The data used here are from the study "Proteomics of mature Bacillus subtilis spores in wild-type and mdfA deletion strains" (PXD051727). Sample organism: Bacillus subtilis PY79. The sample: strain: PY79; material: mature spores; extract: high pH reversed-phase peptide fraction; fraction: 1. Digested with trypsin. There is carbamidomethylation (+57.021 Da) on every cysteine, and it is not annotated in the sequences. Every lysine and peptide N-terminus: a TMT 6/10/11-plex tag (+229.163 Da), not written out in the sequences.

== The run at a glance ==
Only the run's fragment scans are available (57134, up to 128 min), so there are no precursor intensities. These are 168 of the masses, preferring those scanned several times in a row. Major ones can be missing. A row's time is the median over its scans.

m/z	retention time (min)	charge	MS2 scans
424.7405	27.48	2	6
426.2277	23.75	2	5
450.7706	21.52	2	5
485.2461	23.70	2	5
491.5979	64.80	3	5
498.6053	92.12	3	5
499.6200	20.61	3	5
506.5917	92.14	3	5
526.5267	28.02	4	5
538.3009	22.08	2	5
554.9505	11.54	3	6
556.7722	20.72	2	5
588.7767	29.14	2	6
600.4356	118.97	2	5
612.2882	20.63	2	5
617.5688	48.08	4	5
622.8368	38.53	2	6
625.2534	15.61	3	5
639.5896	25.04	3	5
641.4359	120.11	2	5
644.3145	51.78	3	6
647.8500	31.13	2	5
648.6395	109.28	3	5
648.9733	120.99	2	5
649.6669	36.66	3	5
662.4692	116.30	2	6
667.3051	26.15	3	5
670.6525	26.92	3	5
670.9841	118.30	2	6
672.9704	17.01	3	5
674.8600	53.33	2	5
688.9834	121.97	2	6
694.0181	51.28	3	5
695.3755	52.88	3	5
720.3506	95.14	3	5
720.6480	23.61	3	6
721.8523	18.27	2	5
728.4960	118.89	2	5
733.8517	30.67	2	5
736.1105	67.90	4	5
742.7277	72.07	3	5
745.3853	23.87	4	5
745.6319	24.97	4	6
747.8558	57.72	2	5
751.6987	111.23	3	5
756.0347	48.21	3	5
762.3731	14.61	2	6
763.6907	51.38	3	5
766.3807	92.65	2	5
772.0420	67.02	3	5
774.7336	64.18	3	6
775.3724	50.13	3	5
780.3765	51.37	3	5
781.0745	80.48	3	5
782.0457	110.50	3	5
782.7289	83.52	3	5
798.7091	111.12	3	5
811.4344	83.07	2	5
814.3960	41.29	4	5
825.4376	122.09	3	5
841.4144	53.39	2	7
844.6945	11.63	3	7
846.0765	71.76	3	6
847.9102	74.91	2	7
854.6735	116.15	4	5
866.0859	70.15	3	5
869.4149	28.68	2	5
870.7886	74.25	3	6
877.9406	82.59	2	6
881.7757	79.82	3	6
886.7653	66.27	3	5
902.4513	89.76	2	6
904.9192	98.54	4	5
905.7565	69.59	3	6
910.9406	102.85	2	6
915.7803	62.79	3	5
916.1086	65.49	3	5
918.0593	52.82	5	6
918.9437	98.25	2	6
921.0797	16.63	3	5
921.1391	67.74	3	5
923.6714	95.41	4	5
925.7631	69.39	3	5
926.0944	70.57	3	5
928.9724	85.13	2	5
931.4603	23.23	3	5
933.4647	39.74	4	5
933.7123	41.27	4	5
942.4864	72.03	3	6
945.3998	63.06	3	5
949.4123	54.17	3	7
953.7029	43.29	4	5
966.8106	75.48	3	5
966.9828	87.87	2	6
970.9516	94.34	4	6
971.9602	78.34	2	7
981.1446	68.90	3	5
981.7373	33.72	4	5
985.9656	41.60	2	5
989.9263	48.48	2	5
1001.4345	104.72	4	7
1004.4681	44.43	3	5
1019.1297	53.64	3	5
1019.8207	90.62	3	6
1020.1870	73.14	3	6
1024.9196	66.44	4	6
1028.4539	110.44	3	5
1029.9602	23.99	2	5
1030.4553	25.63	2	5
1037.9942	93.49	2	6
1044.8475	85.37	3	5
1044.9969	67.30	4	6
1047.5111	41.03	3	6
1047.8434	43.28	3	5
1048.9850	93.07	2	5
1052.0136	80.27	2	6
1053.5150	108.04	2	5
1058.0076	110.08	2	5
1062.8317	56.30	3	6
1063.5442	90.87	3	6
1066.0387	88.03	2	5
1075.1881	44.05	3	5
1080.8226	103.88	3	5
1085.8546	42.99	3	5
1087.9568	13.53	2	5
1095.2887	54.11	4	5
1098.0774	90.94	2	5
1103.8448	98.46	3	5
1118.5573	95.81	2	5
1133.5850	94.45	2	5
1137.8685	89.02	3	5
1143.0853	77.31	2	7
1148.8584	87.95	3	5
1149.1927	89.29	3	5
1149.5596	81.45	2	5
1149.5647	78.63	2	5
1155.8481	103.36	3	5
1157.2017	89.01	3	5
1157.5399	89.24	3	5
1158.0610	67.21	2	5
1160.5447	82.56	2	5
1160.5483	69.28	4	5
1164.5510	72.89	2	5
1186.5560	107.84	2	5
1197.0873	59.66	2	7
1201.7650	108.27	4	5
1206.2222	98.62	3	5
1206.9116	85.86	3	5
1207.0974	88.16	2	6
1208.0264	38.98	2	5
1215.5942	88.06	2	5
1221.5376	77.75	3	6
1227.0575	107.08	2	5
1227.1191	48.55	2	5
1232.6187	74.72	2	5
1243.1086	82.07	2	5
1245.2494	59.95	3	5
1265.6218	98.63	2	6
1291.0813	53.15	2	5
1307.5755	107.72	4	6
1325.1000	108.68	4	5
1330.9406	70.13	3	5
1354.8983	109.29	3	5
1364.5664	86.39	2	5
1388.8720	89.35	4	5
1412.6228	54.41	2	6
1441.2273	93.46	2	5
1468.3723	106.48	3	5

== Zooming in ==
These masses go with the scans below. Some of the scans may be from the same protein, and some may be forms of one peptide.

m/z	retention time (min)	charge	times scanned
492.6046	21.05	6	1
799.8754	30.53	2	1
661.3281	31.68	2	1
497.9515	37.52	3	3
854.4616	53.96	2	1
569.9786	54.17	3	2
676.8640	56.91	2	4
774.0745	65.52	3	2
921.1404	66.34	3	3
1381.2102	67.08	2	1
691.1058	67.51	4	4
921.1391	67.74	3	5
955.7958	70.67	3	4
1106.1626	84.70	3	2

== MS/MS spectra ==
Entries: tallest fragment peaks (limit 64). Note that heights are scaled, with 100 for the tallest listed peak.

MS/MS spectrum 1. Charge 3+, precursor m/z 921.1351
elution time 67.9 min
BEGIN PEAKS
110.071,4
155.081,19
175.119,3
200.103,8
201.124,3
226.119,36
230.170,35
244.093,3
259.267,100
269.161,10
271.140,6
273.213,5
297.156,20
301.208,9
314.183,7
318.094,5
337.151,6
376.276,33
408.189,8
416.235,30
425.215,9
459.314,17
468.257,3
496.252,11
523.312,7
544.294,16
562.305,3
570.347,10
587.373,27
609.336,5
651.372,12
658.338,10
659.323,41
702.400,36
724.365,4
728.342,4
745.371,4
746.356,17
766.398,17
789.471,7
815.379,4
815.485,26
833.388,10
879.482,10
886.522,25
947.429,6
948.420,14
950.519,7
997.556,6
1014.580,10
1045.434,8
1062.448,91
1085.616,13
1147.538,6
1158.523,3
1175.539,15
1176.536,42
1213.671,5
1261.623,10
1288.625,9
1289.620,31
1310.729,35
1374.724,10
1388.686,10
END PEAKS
Ion assignments:
376.276 y1
523.312 y2
651.372 y3
766.398 y4
879.482 y5
950.519 y6
1374.724 y11
301.208 b1
416.235 b2
544.294 b3
659.323 b4
746.356 b5
833.388 b6
947.429 b7
1062.448 b8
1175.539 b9
1288.625 b10
459.314 y2-CH4SO
587.373 y3-CH4SO
702.400 y4-CH4SO
815.485 y5-CH4SO
886.522 y6-CH4SO
1014.580 y7-CH4SO
1085.616 y8-CH4SO
1213.671 y10-CH4SO
1310.729 y11-CH4SO
728.342 b5-H2O
815.379 b6-H2O
1045.434 b8-NH3
1158.523 b9-NH3
273.213 a1
1147.538 a9
200.103 int. GAA
226.119 int. PGA
271.140 int. AAQ
297.156 int. PGAA
425.215 int. PGAAQ
496.252 int. PGAAQA
230.170 cleaved tag
Best match: AN[Deamidated]QN[Deamidated]SSNDLLVPGAAQAIDQM[Oxidation]K (prob. 98%)
Protein: Small, acid-soluble spore protein B (sspB, P04832)

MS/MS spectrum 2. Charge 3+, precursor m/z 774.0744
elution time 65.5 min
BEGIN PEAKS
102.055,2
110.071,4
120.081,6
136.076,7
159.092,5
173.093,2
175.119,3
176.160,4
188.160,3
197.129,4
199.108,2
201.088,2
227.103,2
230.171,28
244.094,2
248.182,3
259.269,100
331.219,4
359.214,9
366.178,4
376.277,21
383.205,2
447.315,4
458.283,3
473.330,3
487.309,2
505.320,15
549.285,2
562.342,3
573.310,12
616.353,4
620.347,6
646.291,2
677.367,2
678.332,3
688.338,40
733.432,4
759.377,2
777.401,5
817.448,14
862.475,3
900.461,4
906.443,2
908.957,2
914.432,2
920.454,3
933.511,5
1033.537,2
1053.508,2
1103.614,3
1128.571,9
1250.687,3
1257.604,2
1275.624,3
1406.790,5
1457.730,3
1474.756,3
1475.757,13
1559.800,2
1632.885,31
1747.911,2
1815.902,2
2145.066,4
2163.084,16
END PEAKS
Ion assignments:
376.277 y1
505.320 y2
620.347 y3
733.432 y4
862.475 y5
933.511 y6
1103.614 y8
1250.687 y9
1406.790 y10
1632.885 y12
1747.911 y13
359.214 b1
458.283 b2
573.310 b3
688.338 b4
914.432 b6
1815.902 b14
487.309 y2-H2O
1053.508 b7-NH3
1257.604 b9-NH3
331.219 a1
383.205 int. PER
102.055 immonium E
120.081 immonium F
230.171 cleaved tag
Best match: EVDDPERFGIAEIDEK (prob. 99%)
Protein: Glucose-1-phosphate thymidylyltransferase (rmlA, P39629)

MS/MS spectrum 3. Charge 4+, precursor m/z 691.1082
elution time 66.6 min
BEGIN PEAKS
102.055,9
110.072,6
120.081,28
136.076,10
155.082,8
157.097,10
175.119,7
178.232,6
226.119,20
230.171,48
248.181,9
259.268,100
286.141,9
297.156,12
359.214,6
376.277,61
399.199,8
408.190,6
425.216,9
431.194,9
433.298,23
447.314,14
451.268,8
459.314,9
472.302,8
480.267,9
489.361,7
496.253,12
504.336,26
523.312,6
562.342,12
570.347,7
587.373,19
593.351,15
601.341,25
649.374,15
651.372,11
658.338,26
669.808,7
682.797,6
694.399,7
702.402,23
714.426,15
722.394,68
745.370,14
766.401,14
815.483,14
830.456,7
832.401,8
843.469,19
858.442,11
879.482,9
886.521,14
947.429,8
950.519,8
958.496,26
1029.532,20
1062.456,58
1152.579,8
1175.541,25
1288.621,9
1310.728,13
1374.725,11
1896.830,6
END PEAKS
Same neutral mass as scan 1, at another charge. A modification may sit on another residue here, which would move the fragments between the two sites. Shared peaks include scan 1's b10, y1, y2, y3, y4, y5, y6 and y11.
Ion assignments:
376.277 y1
523.312 y2
651.372 y3
766.401 y4
879.482 y5
950.519 y6
1374.725 y11
658.338 b4
745.370 b5
832.401 b6
947.429 b7
1062.456 b8
1175.541 b9
1288.621 b10
459.314 y2-CH4SO
587.373 y3-CH4SO
702.402 y4-CH4SO
815.483 y5-CH4SO
886.521 y6-CH4SO
1310.728 y11-CH4SO
226.119 int. PGA
297.156 int. PGAA
425.216 int. PGAAQ
496.253 int. PGAAQA
230.171 cleaved tag
Best match: ANQN[Deamidated]SSN[Deamidated]DLLVPGAAQAIDQM[Oxidation]K (prob. 50%); else AN[Deamidated]QNSSN[Deamidated]DLLVPGAAQAIDQM[Oxidation]K (prob. 35%); else ANQ[Deamidated]NSSN[Deamidated]DLLVPGAAQAIDQM[Oxidation]K (prob. 10%)
Too few site-determining ions to place the modification firmly.
Protein: Small, acid-soluble spore protein B (sspB, P04832)

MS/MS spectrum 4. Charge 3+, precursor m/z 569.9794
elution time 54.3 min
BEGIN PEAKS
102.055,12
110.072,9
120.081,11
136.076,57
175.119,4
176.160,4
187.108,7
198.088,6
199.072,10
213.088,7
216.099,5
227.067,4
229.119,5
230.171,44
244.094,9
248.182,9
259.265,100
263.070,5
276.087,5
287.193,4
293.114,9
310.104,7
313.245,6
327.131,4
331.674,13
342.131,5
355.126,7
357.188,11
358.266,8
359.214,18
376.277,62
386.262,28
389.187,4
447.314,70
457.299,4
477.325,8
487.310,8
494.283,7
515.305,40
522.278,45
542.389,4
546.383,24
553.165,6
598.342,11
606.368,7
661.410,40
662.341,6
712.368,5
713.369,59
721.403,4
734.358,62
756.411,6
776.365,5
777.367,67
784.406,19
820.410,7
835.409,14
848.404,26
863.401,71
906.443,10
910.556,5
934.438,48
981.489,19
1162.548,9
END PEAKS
Ion assignments:
376.277 y1
447.314 y2
546.383 y3
661.410 y4
359.214 b1
522.278 b2
734.358 b4
863.401 b5
934.438 b6
1162.548 b8
358.266 y1-H2O
494.283 a2
835.409 a5
906.443 a6
213.088 int. PD
229.119 int. ID
342.131 int. PDE
102.055 immonium E
136.076 immonium Y
230.171 cleaved tag
Best match: EYPDEAIDVAK (prob. 99%)
Protein: General stress protein 14 (ywrO, P80871)

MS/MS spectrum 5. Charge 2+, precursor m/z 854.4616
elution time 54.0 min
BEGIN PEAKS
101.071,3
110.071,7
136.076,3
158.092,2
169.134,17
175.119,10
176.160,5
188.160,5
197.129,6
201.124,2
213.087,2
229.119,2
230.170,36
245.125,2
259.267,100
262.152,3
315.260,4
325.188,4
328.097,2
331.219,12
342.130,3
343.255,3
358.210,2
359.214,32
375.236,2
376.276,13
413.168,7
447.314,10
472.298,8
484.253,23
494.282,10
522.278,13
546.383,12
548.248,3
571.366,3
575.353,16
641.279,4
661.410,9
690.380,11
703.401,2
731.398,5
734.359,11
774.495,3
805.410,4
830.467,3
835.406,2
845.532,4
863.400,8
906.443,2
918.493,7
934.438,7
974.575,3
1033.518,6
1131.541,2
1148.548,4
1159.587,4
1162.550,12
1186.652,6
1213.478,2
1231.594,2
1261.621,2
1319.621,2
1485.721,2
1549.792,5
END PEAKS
The same neutral mass as scan 4, at another charge and at about the same time. Recurring here: that scan's b4, b5, b6, b8, y1, y2, y3 and y4.
Ion assignments:
376.276 y1
447.314 y2
546.383 y3
661.410 y4
774.495 y5
845.532 y6
974.575 y7
1186.652 y9
359.214 b1
522.278 b2
734.359 b4
863.400 b5
934.438 b6
1162.550 b8
1261.621 b9
331.219 a1
494.282 a2
835.406 a5
906.443 a6
342.130 int. PDE
413.168 int. PDEA
641.279 int. PDEAID
136.076 immonium Y
230.170 cleaved tag
Best match: EYPDEAIDVAK (prob. 99%)
Protein: General stress protein 14 (ywrO, P80871)
Likely also present: IEVCVVDDPM[Oxidation]ER (2+), giving y1 175.119, b2 472.298, y4 548.248, b3 571.366, b4 731.398, b5 830.467, b8 1159.587

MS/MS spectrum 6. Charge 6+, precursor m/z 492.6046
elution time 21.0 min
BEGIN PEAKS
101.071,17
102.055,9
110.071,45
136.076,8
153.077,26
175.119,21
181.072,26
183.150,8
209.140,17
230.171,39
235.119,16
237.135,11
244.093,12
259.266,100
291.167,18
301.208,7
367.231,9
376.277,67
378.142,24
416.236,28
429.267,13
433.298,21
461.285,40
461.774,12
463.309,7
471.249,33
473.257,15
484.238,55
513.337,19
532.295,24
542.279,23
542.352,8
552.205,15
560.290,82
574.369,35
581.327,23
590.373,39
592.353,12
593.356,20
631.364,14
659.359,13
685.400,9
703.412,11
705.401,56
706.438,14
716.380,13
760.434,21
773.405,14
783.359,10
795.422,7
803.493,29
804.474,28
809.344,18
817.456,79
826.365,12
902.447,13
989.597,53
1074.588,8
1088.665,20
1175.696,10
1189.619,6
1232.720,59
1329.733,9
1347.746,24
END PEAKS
Ion assignments:
175.119 y1
301.208 b1
416.236 b2
473.257 b3
560.290 b4
659.359 b5
716.380 b6
773.405 b7
902.447 b8
542.279 b4-H2O
532.295 a4
631.364 a5
101.071 immonium Q
102.055 immonium E
230.171 cleaved tag
Best match: AN[Deamidated]GSVGGEITKRLVSFAQQQMGGR (prob. 90%)
Protein: Small, acid-soluble spore protein B (sspB, P04832)

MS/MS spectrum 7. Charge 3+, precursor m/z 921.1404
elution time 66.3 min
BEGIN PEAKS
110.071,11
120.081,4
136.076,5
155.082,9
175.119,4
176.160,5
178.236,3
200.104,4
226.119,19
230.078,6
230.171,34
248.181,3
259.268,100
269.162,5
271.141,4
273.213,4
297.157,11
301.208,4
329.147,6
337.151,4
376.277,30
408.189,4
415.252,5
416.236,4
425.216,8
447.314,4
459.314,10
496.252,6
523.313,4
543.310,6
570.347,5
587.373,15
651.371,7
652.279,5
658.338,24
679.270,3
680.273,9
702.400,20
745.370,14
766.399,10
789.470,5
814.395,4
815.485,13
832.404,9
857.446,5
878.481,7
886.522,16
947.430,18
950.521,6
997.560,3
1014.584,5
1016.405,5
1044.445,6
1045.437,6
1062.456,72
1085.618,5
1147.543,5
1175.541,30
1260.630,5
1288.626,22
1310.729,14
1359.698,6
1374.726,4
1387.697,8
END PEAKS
The same precursor as scan 1, but 2 min earlier. A modification may sit on another residue here, which would move the fragments between the two sites. Recurring here: scan 1's b9, b10, y1, y2, y3, y4, y6 and y11.
Ion assignments:
376.277 y1
523.313 y2
651.371 y3
766.399 y4
950.521 y6
1374.726 y11
301.208 b1
415.252 b2
543.310 b3
658.338 b4
745.370 b5
832.404 b6
947.430 b7
1062.456 b8
1175.541 b9
1288.626 b10
1387.697 b11
459.314 y2-CH4SO
587.373 y3-CH4SO
702.400 y4-CH4SO
815.485 y5-CH4SO
886.522 y6-CH4SO
1014.584 y7-CH4SO
1085.618 y8-CH4SO
1310.729 y11-CH4SO
814.395 b6-H2O
1044.445 b8-H2O
1045.437 b8-NH3
273.213 a1
1147.543 a9
1260.630 a10
1359.698 a11
155.082 int. PG
200.104 int. AQ
226.119 int. PGA
271.141 int. AAQ
297.157 int. PGAA
425.216 int. PGAAQ
496.252 int. PGAAQA
230.171 cleaved tag
Best match: ANQN[Deamidated]SSN[Deamidated]DLLVPGAAQAIDQM[Oxidation]K (prob. 95%)
Protein: Small, acid-soluble spore protein B (sspB, P04832)

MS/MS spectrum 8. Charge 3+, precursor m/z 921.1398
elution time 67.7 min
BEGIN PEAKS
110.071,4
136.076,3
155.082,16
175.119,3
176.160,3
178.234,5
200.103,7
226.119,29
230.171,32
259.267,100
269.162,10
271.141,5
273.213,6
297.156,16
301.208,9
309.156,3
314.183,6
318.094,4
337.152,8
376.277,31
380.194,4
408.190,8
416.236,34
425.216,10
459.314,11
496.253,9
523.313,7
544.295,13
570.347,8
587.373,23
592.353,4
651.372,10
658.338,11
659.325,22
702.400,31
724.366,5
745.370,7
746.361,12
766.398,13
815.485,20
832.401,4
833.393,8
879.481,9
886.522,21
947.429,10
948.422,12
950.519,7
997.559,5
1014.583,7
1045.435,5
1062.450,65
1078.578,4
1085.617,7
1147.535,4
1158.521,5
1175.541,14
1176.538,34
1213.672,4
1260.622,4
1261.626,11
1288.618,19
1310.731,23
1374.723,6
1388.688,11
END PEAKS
The same precursor as scan 7. A modification may sit on another residue here, which would move the fragments between the two sites. Recurring here: scan 7's b9, b10, y1, y2, y3, y4, y6 and y11.
Ion assignments:
376.277 y1
523.313 y2
651.372 y3
766.398 y4
879.481 y5
950.519 y6
1078.578 y7
1374.723 y11
301.208 b1
416.236 b2
544.295 b3
658.338 b4
745.370 b5
832.401 b6
947.429 b7
1062.450 b8
1175.541 b9
1288.618 b10
459.314 y2-CH4SO
587.373 y3-CH4SO
702.400 y4-CH4SO
815.485 y5-CH4SO
886.522 y6-CH4SO
1014.583 y7-CH4SO
1085.617 y8-CH4SO
1213.672 y10-CH4SO
1310.731 y11-CH4SO
1045.435 b8-NH3
1158.521 b9-NH3
273.213 a1
1260.622 a10
200.103 int. GAA
226.119 int. PGA
271.141 int. AAQ
297.156 int. PGAA
318.094 int. SN[Deamidated]D
425.216 int. PGAAQ
496.253 int. PGAAQA
230.171 cleaved tag
Best match: AN[Deamidated]QNSSN[Deamidated]DLLVPGAAQAIDQM[Oxidation]K (prob. 80%); else AN[Deamidated]QN[Deamidated]SSNDLLVPGAAQAIDQM[Oxidation]K (prob. 15%)
Too few site-determining ions to place the modification firmly.
Protein: Small, acid-soluble spore protein B (sspB, P04832)

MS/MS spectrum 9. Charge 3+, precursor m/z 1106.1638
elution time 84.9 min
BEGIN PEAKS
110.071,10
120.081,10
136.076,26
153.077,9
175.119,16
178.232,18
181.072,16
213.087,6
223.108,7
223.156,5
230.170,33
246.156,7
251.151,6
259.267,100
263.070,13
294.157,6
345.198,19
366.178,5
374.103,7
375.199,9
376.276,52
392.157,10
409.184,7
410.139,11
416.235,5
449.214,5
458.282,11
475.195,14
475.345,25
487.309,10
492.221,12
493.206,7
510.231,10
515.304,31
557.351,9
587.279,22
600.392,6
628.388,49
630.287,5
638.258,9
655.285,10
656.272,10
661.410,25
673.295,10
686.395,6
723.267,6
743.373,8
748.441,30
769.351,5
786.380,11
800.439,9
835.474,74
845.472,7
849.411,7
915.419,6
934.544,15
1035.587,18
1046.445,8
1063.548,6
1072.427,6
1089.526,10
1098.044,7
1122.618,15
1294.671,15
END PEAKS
Ion assignments: none
Best match: unidentified
Part of the spectrum fits: EGVIPPTINIQTPDEECDLDYVPDEAR (3+), giving y1 175.119, y2 246.156, y3 375.199, b2 416.235, b3 515.304, y5 587.279, b4 628.388, y7 849.411

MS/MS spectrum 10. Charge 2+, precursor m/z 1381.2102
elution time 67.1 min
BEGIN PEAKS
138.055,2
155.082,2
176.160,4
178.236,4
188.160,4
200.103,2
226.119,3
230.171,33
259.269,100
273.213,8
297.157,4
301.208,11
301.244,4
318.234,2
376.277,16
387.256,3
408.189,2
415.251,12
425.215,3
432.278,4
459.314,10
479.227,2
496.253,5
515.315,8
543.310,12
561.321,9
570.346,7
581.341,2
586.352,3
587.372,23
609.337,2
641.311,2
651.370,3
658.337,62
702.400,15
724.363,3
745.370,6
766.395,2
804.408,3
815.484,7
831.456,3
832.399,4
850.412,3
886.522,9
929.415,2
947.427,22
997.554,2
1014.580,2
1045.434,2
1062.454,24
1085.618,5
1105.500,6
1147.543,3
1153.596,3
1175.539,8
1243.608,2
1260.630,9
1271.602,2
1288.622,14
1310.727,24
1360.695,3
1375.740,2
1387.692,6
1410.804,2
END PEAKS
Same neutral mass as scan 7, at another charge. Shared peaks include that scan's b7, b8, b9, b10, b11, y1, y3 and y4.
Ion assignments:
376.277 y1
651.370 y3
766.395 y4
301.208 b1
415.251 b2
543.310 b3
658.337 b4
745.370 b5
832.399 b6
947.427 b7
1062.454 b8
1175.539 b9
1288.622 b10
1387.692 b11
459.314 y2-CH4SO
587.372 y3-CH4SO
702.400 y4-CH4SO
815.484 y5-CH4SO
886.522 y6-CH4SO
1014.580 y7-CH4SO
1085.618 y8-CH4SO
1310.727 y11-CH4SO
641.311 b4-NH3
929.415 b7-H2O
1045.434 b8-NH3
1271.602 b10-NH3
273.213 a1
387.256 a2
515.315 a3
804.408 a6
1147.543 a9
1260.630 a10
155.082 int. PG
200.103 int. AQ
226.119 int. PGA
297.157 int. PGAA
425.215 int. PGAAQ
496.253 int. PGAAQA
230.171 cleaved tag
Best match: ANQN[Deamidated]SSN[Deamidated]DLLVPGAAQAIDQM[Oxidation]K (prob. 99%)
Protein: Small, acid-soluble spore protein B (sspB, P04832)

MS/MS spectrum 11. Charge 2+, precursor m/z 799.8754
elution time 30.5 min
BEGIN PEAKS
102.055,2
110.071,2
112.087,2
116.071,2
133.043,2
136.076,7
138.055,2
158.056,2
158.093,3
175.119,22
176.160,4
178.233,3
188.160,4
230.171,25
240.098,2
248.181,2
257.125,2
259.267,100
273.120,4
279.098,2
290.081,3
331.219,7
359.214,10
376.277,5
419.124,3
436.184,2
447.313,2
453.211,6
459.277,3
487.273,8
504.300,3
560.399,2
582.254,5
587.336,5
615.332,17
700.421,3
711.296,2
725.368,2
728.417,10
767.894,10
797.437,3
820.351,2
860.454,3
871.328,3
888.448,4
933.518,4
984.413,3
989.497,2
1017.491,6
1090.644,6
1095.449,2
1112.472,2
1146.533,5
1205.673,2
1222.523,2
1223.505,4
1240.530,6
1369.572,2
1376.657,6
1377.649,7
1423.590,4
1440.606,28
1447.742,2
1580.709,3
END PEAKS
Ion assignments:
175.119 y1
453.211 y3
582.254 y4
711.296 y5
871.328 y6
984.413 y7
1112.472 y8
1240.530 y9
359.214 b1
487.273 b2
615.332 b3
728.417 b4
888.448 b5
1017.491 b6
1146.533 b7
158.093 y1-NH3
273.120 y2-NH3
436.184 y3-NH3
1095.449 y8-NH3
1222.523 y9-H2O
1223.505 y9-NH3
331.219 a1
459.277 a2
587.336 a3
700.421 a4
860.454 a5
989.497 a6
419.124 int. CEE
102.055 immonium E
112.087 immonium R-NH3
133.043 immonium C(cam)
136.076 immonium Y
230.171 cleaved tag
Best match: EQQLCEEYDR (prob. 90%)
Protein: General stress protein 14 (ywrO, P80871)

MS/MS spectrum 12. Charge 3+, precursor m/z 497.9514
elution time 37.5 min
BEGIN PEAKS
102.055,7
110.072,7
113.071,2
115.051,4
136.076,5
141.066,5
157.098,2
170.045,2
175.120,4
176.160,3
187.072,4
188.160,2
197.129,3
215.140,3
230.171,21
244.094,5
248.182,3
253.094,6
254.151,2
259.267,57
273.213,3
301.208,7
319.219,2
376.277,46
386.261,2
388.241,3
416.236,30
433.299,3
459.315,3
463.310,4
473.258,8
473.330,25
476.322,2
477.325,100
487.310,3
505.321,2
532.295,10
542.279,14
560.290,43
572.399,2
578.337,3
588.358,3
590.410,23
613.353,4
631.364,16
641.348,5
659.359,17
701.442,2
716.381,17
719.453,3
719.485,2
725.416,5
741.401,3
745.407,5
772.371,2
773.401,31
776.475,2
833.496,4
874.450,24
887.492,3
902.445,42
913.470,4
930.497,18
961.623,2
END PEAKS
Relative to scan 6, this peptide measures about 1458.75 Da lighter. Recurring here: that scan's b1, b2, b3, b4, b5, b6, b7 and b8.
Ion assignments:
376.277 y1
477.325 y2
590.410 y3
719.453 y4
776.475 y5
833.496 y6
301.208 b1
416.236 b2
473.258 b3
560.290 b4
659.359 b5
716.381 b6
773.401 b7
902.445 b8
459.315 y2-H2O
572.399 y3-H2O
701.442 y4-H2O
542.279 b4-H2O
641.348 b5-H2O
273.213 a1
388.241 a2
532.295 a4
631.364 a5
745.407 a7
874.450 a8
115.051 int. GG
157.098 int. VG
187.072 int. GE
197.129 int. IT-H2O
215.140 int. IT
244.094 int. GGE
102.055 immonium E
230.171 cleaved tag
Best match: AN[Deamidated]GSVGGEITK (prob. 99%)
Protein: Small, acid-soluble spore protein B (sspB, P04832) (or a close relative)

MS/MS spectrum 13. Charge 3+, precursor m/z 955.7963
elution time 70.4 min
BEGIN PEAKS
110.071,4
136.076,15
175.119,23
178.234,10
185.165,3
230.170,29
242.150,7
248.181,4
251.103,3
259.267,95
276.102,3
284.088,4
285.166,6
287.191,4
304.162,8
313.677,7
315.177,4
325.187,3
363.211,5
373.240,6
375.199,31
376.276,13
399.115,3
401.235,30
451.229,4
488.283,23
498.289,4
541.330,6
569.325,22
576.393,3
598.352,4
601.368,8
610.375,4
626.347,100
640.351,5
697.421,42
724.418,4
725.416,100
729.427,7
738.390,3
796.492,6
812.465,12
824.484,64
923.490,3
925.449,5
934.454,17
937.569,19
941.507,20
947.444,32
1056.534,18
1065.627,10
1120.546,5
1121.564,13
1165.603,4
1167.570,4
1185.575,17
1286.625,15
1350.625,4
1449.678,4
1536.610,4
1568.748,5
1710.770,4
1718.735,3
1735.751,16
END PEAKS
Ion assignments:
175.119 y1
304.162 y2
375.199 y3
488.283 y4
601.368 y5
729.427 y6
1350.625 y11
287.191 b1
401.235 b2
498.289 b3
569.325 b4
626.347 b5
725.416 b6
824.484 b7
937.569 b8
1065.627 b9
812.465 y7-CH4SO
941.507 y8-CH4SO
1056.534 y9-CH4SO
1185.575 y10-CH4SO
1286.625 y11-CH4SO
1449.678 y12-CH4SO
373.240 a2
541.330 a4
598.352 a5
697.421 a6
796.492 a7
242.150 int. LQ
276.102 int. M[Oxidation]Q
325.187 int. PAGV
136.076 immonium Y
230.170 cleaved tag
Best match: GNPAGVVLQGDDYTEDEM[Oxidation]QIIAER (prob. 99%)
Protein: Uncharacterized isomerase YfhB (yfhB, O31570)

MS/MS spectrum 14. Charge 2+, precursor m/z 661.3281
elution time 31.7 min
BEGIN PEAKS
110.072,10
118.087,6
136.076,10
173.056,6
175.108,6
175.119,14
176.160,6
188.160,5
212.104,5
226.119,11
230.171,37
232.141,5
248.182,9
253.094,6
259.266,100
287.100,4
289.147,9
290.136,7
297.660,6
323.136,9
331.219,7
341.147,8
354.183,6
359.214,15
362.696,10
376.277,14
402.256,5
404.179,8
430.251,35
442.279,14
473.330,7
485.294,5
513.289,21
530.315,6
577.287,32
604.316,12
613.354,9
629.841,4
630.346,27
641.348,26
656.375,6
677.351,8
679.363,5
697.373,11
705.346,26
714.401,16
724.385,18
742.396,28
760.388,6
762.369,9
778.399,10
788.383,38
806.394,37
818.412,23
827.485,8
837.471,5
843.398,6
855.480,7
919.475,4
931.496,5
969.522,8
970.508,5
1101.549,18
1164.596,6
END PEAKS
Ion assignments:
118.087 y1
175.108 y2
359.214 b1
430.251 b2
577.287 b3
705.346 b4
806.394 b5
919.475 b6
513.289 b3-CH4SO
641.348 b4-CH4SO
742.396 b5-CH4SO
788.383 b5-H2O
855.480 b6-CH4SO
969.522 b7-CH4SO
331.219 a1
402.256 a2
677.351 a4
778.399 a5
230.171 cleaved tag
Best match: EAM[Oxidation]QTINNGV (prob. 90%)
Protein: Probable N-acetyl-LL-diaminopimelate aminotransferase (dapX, P16524)

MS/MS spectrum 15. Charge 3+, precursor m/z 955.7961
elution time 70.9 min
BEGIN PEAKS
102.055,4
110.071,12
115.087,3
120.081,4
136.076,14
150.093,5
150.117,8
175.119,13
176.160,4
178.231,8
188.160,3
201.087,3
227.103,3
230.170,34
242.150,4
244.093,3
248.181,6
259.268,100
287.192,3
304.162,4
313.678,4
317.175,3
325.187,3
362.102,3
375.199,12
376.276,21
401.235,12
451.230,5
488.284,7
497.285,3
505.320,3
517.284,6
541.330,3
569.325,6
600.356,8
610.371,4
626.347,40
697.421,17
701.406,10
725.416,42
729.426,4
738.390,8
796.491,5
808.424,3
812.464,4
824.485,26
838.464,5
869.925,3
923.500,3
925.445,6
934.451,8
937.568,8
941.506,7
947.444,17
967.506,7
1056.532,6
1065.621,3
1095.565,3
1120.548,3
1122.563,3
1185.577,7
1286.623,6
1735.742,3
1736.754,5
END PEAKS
Same precursor as scan 13. The peaks in common include scan 13's b7, b8, b9, y1, y2, y3, y4 and y6.
Ion assignments:
175.119 y1
304.162 y2
375.199 y3
488.284 y4
729.426 y6
287.192 b1
401.235 b2
569.325 b4
626.347 b5
725.416 b6
824.485 b7
937.568 b8
1065.621 b9
812.464 y7-CH4SO
941.506 y8-CH4SO
1056.532 y9-CH4SO
1185.577 y10-CH4SO
1286.623 y11-CH4SO
1736.754 y15-CH4SO
541.330 a4
697.421 a6
796.491 a7
325.187 int. PAGV
102.055 immonium E
136.076 immonium Y
230.170 cleaved tag
Best match: GNPAGVVLQGDDYTEDEM[Oxidation]QIIAER (prob. 99%)
Protein: Uncharacterized isomerase YfhB (yfhB, O31570)

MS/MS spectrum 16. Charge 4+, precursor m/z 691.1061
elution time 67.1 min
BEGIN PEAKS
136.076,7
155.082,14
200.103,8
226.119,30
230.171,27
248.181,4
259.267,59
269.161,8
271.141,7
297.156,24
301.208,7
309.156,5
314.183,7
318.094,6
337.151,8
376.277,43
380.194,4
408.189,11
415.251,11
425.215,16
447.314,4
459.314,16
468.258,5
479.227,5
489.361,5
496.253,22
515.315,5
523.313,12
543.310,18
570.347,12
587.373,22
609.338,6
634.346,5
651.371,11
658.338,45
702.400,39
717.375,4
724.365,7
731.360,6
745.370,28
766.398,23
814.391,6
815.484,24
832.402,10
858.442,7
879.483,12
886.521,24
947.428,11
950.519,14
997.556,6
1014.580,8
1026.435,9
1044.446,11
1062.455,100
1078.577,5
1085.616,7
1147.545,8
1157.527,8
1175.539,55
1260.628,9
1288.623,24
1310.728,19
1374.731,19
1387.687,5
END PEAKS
The same neutral mass as scan 7, at another charge. Shared peaks include scan 7's b10, b11, y1, y2, y3, y4, y6 and y11.
Ion assignments:
376.277 y1
523.313 y2
651.371 y3
766.398 y4
879.483 y5
950.519 y6
1078.577 y7
1374.731 y11
301.208 b1
415.251 b2
543.310 b3
658.338 b4
745.370 b5
832.402 b6
947.428 b7
1062.455 b8
1175.539 b9
1288.623 b10
1387.687 b11
459.314 y2-CH4SO
587.373 y3-CH4SO
634.346 y3-NH3
702.400 y4-CH4SO
815.484 y5-CH4SO
886.521 y6-CH4SO
1014.580 y7-CH4SO
1085.616 y8-CH4SO
1310.728 y11-CH4SO
814.391 b6-H2O
1044.446 b8-H2O
1157.527 b9-H2O
515.315 a3
717.375 a5
1147.545 a9
1260.628 a10
155.082 int. PG
200.103 int. AQ
226.119 int. PGA
271.141 int. AAQ
297.156 int. PGAA
318.094 int. SN[Deamidated]D
425.215 int. PGAAQ
496.253 int. PGAAQA
230.171 cleaved tag
Best match: ANQN[Deamidated]SSN[Deamidated]DLLVPGAAQAIDQM[Oxidation]K (prob. 98%)
Protein: Small, acid-soluble spore protein B (sspB, P04832)

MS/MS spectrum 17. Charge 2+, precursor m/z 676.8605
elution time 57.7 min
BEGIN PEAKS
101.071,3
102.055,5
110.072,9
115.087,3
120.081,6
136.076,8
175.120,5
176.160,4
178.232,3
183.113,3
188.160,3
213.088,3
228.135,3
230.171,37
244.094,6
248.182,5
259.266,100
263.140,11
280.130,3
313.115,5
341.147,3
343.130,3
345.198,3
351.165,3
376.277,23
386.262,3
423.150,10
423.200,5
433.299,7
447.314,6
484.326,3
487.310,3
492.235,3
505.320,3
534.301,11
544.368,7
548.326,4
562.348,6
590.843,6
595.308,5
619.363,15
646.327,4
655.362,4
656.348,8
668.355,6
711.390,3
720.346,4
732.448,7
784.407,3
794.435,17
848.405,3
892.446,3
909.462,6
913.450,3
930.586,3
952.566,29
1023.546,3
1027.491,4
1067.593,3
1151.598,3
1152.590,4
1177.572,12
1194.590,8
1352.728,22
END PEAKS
Ion assignments:
376.277 y1
505.320 y2
345.198 b1
492.235 b2
720.346 b4
848.405 b6
487.310 y2-H2O
656.348 b4-CH4SO
784.407 b6-CH4SO
913.450 b7-CH4SO
668.355 parent-NH3^2+
230.171 cleaved tag
Best match: DM[Oxidation]LDAGQ[Deamidated]K (prob. 85%)
Protein: Serine/threonine-protein kinase YabT (yabT, P37562)

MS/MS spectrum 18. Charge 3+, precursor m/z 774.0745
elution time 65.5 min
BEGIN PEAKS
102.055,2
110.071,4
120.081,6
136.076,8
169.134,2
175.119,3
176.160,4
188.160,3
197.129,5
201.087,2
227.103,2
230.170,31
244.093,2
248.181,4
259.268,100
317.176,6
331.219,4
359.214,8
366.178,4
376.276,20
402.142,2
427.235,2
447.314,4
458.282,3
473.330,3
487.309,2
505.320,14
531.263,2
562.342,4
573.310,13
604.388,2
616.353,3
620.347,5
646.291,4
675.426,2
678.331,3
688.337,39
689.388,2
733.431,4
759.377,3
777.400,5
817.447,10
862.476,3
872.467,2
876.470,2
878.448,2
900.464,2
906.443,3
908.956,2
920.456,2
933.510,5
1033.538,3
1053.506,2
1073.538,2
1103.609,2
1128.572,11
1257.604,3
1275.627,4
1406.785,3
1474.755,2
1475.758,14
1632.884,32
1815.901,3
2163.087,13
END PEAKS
The same precursor as scan 2 and at about the same time. Shared peaks include scan 2's y2, y3, y4, y5, y6, y8, y10 and y12.
Ion assignments:
376.276 y1
505.320 y2
620.347 y3
733.431 y4
862.476 y5
933.510 y6
1103.609 y8
1406.785 y10
1632.884 y12
359.214 b1
458.282 b2
573.310 b3
688.337 b4
1815.901 b14
487.309 y2-H2O
1053.506 b7-NH3
1257.604 b9-NH3
331.219 a1
102.055 immonium E
120.081 immonium F
230.170 cleaved tag
Best match: EVDDPERFGIAEIDEK (prob. 99%)
Protein: Glucose-1-phosphate thymidylyltransferase (rmlA, P39629)

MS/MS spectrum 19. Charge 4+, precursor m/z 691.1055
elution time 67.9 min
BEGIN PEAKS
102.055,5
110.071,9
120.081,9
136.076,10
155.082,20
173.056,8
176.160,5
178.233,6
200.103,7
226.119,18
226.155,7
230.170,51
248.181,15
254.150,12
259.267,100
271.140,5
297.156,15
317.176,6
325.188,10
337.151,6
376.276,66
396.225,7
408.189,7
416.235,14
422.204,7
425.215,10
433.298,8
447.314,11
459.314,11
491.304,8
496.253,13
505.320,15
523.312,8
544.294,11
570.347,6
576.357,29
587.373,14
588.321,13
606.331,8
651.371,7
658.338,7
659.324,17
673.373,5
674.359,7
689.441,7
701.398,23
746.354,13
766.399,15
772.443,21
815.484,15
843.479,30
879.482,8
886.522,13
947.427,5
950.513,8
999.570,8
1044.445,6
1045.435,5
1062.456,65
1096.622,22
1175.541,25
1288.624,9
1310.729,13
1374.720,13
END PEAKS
Same precursor as scan 16. A modification may sit on another residue here, which would move the fragments between the two sites. Shared peaks include scan 16's b10, y1, y2, y3, y4, y5, y6 and y11.
Ion assignments:
376.276 y1
523.312 y2
651.371 y3
766.399 y4
879.482 y5
950.513 y6
1374.720 y11
416.235 b2
544.294 b3
659.324 b4
746.354 b5
947.427 b7
1062.456 b8
1175.541 b9
1288.624 b10
459.314 y2-CH4SO
587.373 y3-CH4SO
815.484 y5-CH4SO
886.522 y6-CH4SO
1310.729 y11-CH4SO
1044.445 b8-H2O
1045.435 b8-NH3
200.103 int. GAA
226.119 int. PGA
254.150 int. VPG
271.140 int. AAQ
297.156 int. PGAA
325.188 int. VPGA
425.215 int. PGAAQ
496.253 int. PGAAQA
230.170 cleaved tag
Best match: AN[Deamidated]QN[Deamidated]SSNDLLVPGAAQAIDQM[Oxidation]K (prob. 90%)
Protein: Small, acid-soluble spore protein B (sspB, P04832)

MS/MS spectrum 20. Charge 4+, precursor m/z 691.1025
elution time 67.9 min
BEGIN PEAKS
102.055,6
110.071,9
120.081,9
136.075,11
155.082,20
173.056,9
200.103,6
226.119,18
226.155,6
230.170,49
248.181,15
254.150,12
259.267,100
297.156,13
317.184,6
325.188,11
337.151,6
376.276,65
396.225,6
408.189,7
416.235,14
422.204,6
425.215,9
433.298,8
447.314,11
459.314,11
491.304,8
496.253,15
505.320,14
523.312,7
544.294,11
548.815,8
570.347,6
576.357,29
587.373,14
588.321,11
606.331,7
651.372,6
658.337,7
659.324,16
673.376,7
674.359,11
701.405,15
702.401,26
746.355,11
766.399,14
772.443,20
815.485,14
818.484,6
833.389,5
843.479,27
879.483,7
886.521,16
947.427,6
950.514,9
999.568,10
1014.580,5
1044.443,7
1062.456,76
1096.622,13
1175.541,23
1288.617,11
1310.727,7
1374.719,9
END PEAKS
The same neutral mass as scan 1, at another charge and at about the same time. Shared peaks include scan 1's b10, y1, y2, y3, y4, y5, y6 and y11.
Ion assignments:
376.276 y1
523.312 y2
651.372 y3
766.399 y4
879.483 y5
950.514 y6
1374.719 y11
416.235 b2
544.294 b3
659.324 b4
746.355 b5
833.389 b6
947.427 b7
1062.456 b8
1175.541 b9
1288.617 b10
459.314 y2-CH4SO
587.373 y3-CH4SO
702.401 y4-CH4SO
815.485 y5-CH4SO
886.521 y6-CH4SO
1014.580 y7-CH4SO
1310.727 y11-CH4SO
1044.443 b8-H2O
200.103 int. GAA
226.119 int. PGA
254.150 int. VPG
297.156 int. PGAA
325.188 int. VPGA
425.215 int. PGAAQ
496.253 int. PGAAQA
230.170 cleaved tag
Best match: AN[Deamidated]QN[Deamidated]SSNDLLVPGAAQAIDQM[Oxidation]K (prob. 95%)
Protein: Small, acid-soluble spore protein B (sspB, P04832)

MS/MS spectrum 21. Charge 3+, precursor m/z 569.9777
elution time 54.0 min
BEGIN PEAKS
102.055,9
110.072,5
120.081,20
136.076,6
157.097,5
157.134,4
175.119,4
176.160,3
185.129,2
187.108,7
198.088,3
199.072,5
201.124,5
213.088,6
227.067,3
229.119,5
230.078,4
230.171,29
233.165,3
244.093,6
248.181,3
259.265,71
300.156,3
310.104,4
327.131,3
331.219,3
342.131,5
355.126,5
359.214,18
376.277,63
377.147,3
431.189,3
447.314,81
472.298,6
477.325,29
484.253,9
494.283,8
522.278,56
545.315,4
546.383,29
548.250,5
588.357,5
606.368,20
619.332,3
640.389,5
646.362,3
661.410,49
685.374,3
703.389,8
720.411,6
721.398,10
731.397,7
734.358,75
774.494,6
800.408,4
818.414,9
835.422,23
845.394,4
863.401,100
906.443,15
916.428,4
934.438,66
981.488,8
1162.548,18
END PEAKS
Same neutral mass as scan 5, at another charge and at about the same time. Recurring here: scan 5's b5, b6, b8, y1, y2, y3, y4 and y5.
Ion assignments:
376.277 y1
447.314 y2
546.383 y3
661.410 y4
774.494 y5
359.214 b1
522.278 b2
619.332 b3
734.358 b4
863.401 b5
934.438 b6
1162.548 b8
845.394 b5-H2O
916.428 b6-H2O
331.219 a1
494.283 a2
906.443 a6
157.134 int. AI-CO
185.129 int. AI
201.124 int. ID-CO
213.088 int. PD
229.119 int. ID
300.156 int. AID
342.131 int. PDE
102.055 immonium E
136.076 immonium Y
230.171 cleaved tag
Best match: EYPDEAIDVAK (prob. 99%)
Protein: General stress protein 14 (ywrO, P80871)

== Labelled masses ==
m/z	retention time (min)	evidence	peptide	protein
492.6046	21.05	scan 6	AN[Deamidated]GSVGGEITKRLVSFAQQQMGGR	sspB
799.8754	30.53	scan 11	EQQLCEEYDR	ywrO
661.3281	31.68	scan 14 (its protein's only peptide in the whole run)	EAM[Oxidation]QTINNGV	dapX (rests on one peptide)
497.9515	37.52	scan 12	AN[Deamidated]GSVGGEITK	sspB (or a close relative)
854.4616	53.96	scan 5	EYPDEAIDVAK	ywrO
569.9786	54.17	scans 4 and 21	EYPDEAIDVAK	ywrO
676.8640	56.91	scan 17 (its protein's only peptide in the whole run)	DM[Oxidation]LDAGQ[Deamidated]K	yabT (rests on one peptide)
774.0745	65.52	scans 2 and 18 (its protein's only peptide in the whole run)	EVDDPERFGIAEIDEK	rmlA (rests on one peptide)
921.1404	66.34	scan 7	ANQN[Deamidated]SSN[Deamidated]DLLVPGAAQAIDQM[Oxidation]K	sspB
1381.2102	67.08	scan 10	ANQN[Deamidated]SSN[Deamidated]DLLVPGAAQAIDQM[Oxidation]K	sspB
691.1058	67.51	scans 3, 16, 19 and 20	ANQN[Deamidated]SSN[Deamidated]DLLVPGAAQAIDQM[Oxidation]K	sspB
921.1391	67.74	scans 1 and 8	AN[Deamidated]QN[Deamidated]SSNDLLVPGAAQAIDQM[Oxidation]K	sspB
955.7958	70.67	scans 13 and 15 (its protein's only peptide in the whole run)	GNPAGVVLQGDDYTEDEM[Oxidation]QIIAER	yfhB (rests on one peptide)
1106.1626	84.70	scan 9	unknown	-

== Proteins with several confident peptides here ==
- Scans 1, 3, 6, 7, 8, 10, 12, 16, 19 and 20: 3 peptides of Small, acid-soluble spore protein B (sspB, P04832). These scans cover residues 2-23 and 42-65 of its 67 residues. 1 of the peptides could also come from a close relative.
- Scans 4, 5, 11 and 21: 2 peptides of General stress protein 14 (ywrO, P80871). These scans cover residues 39-59 of its 175 residues.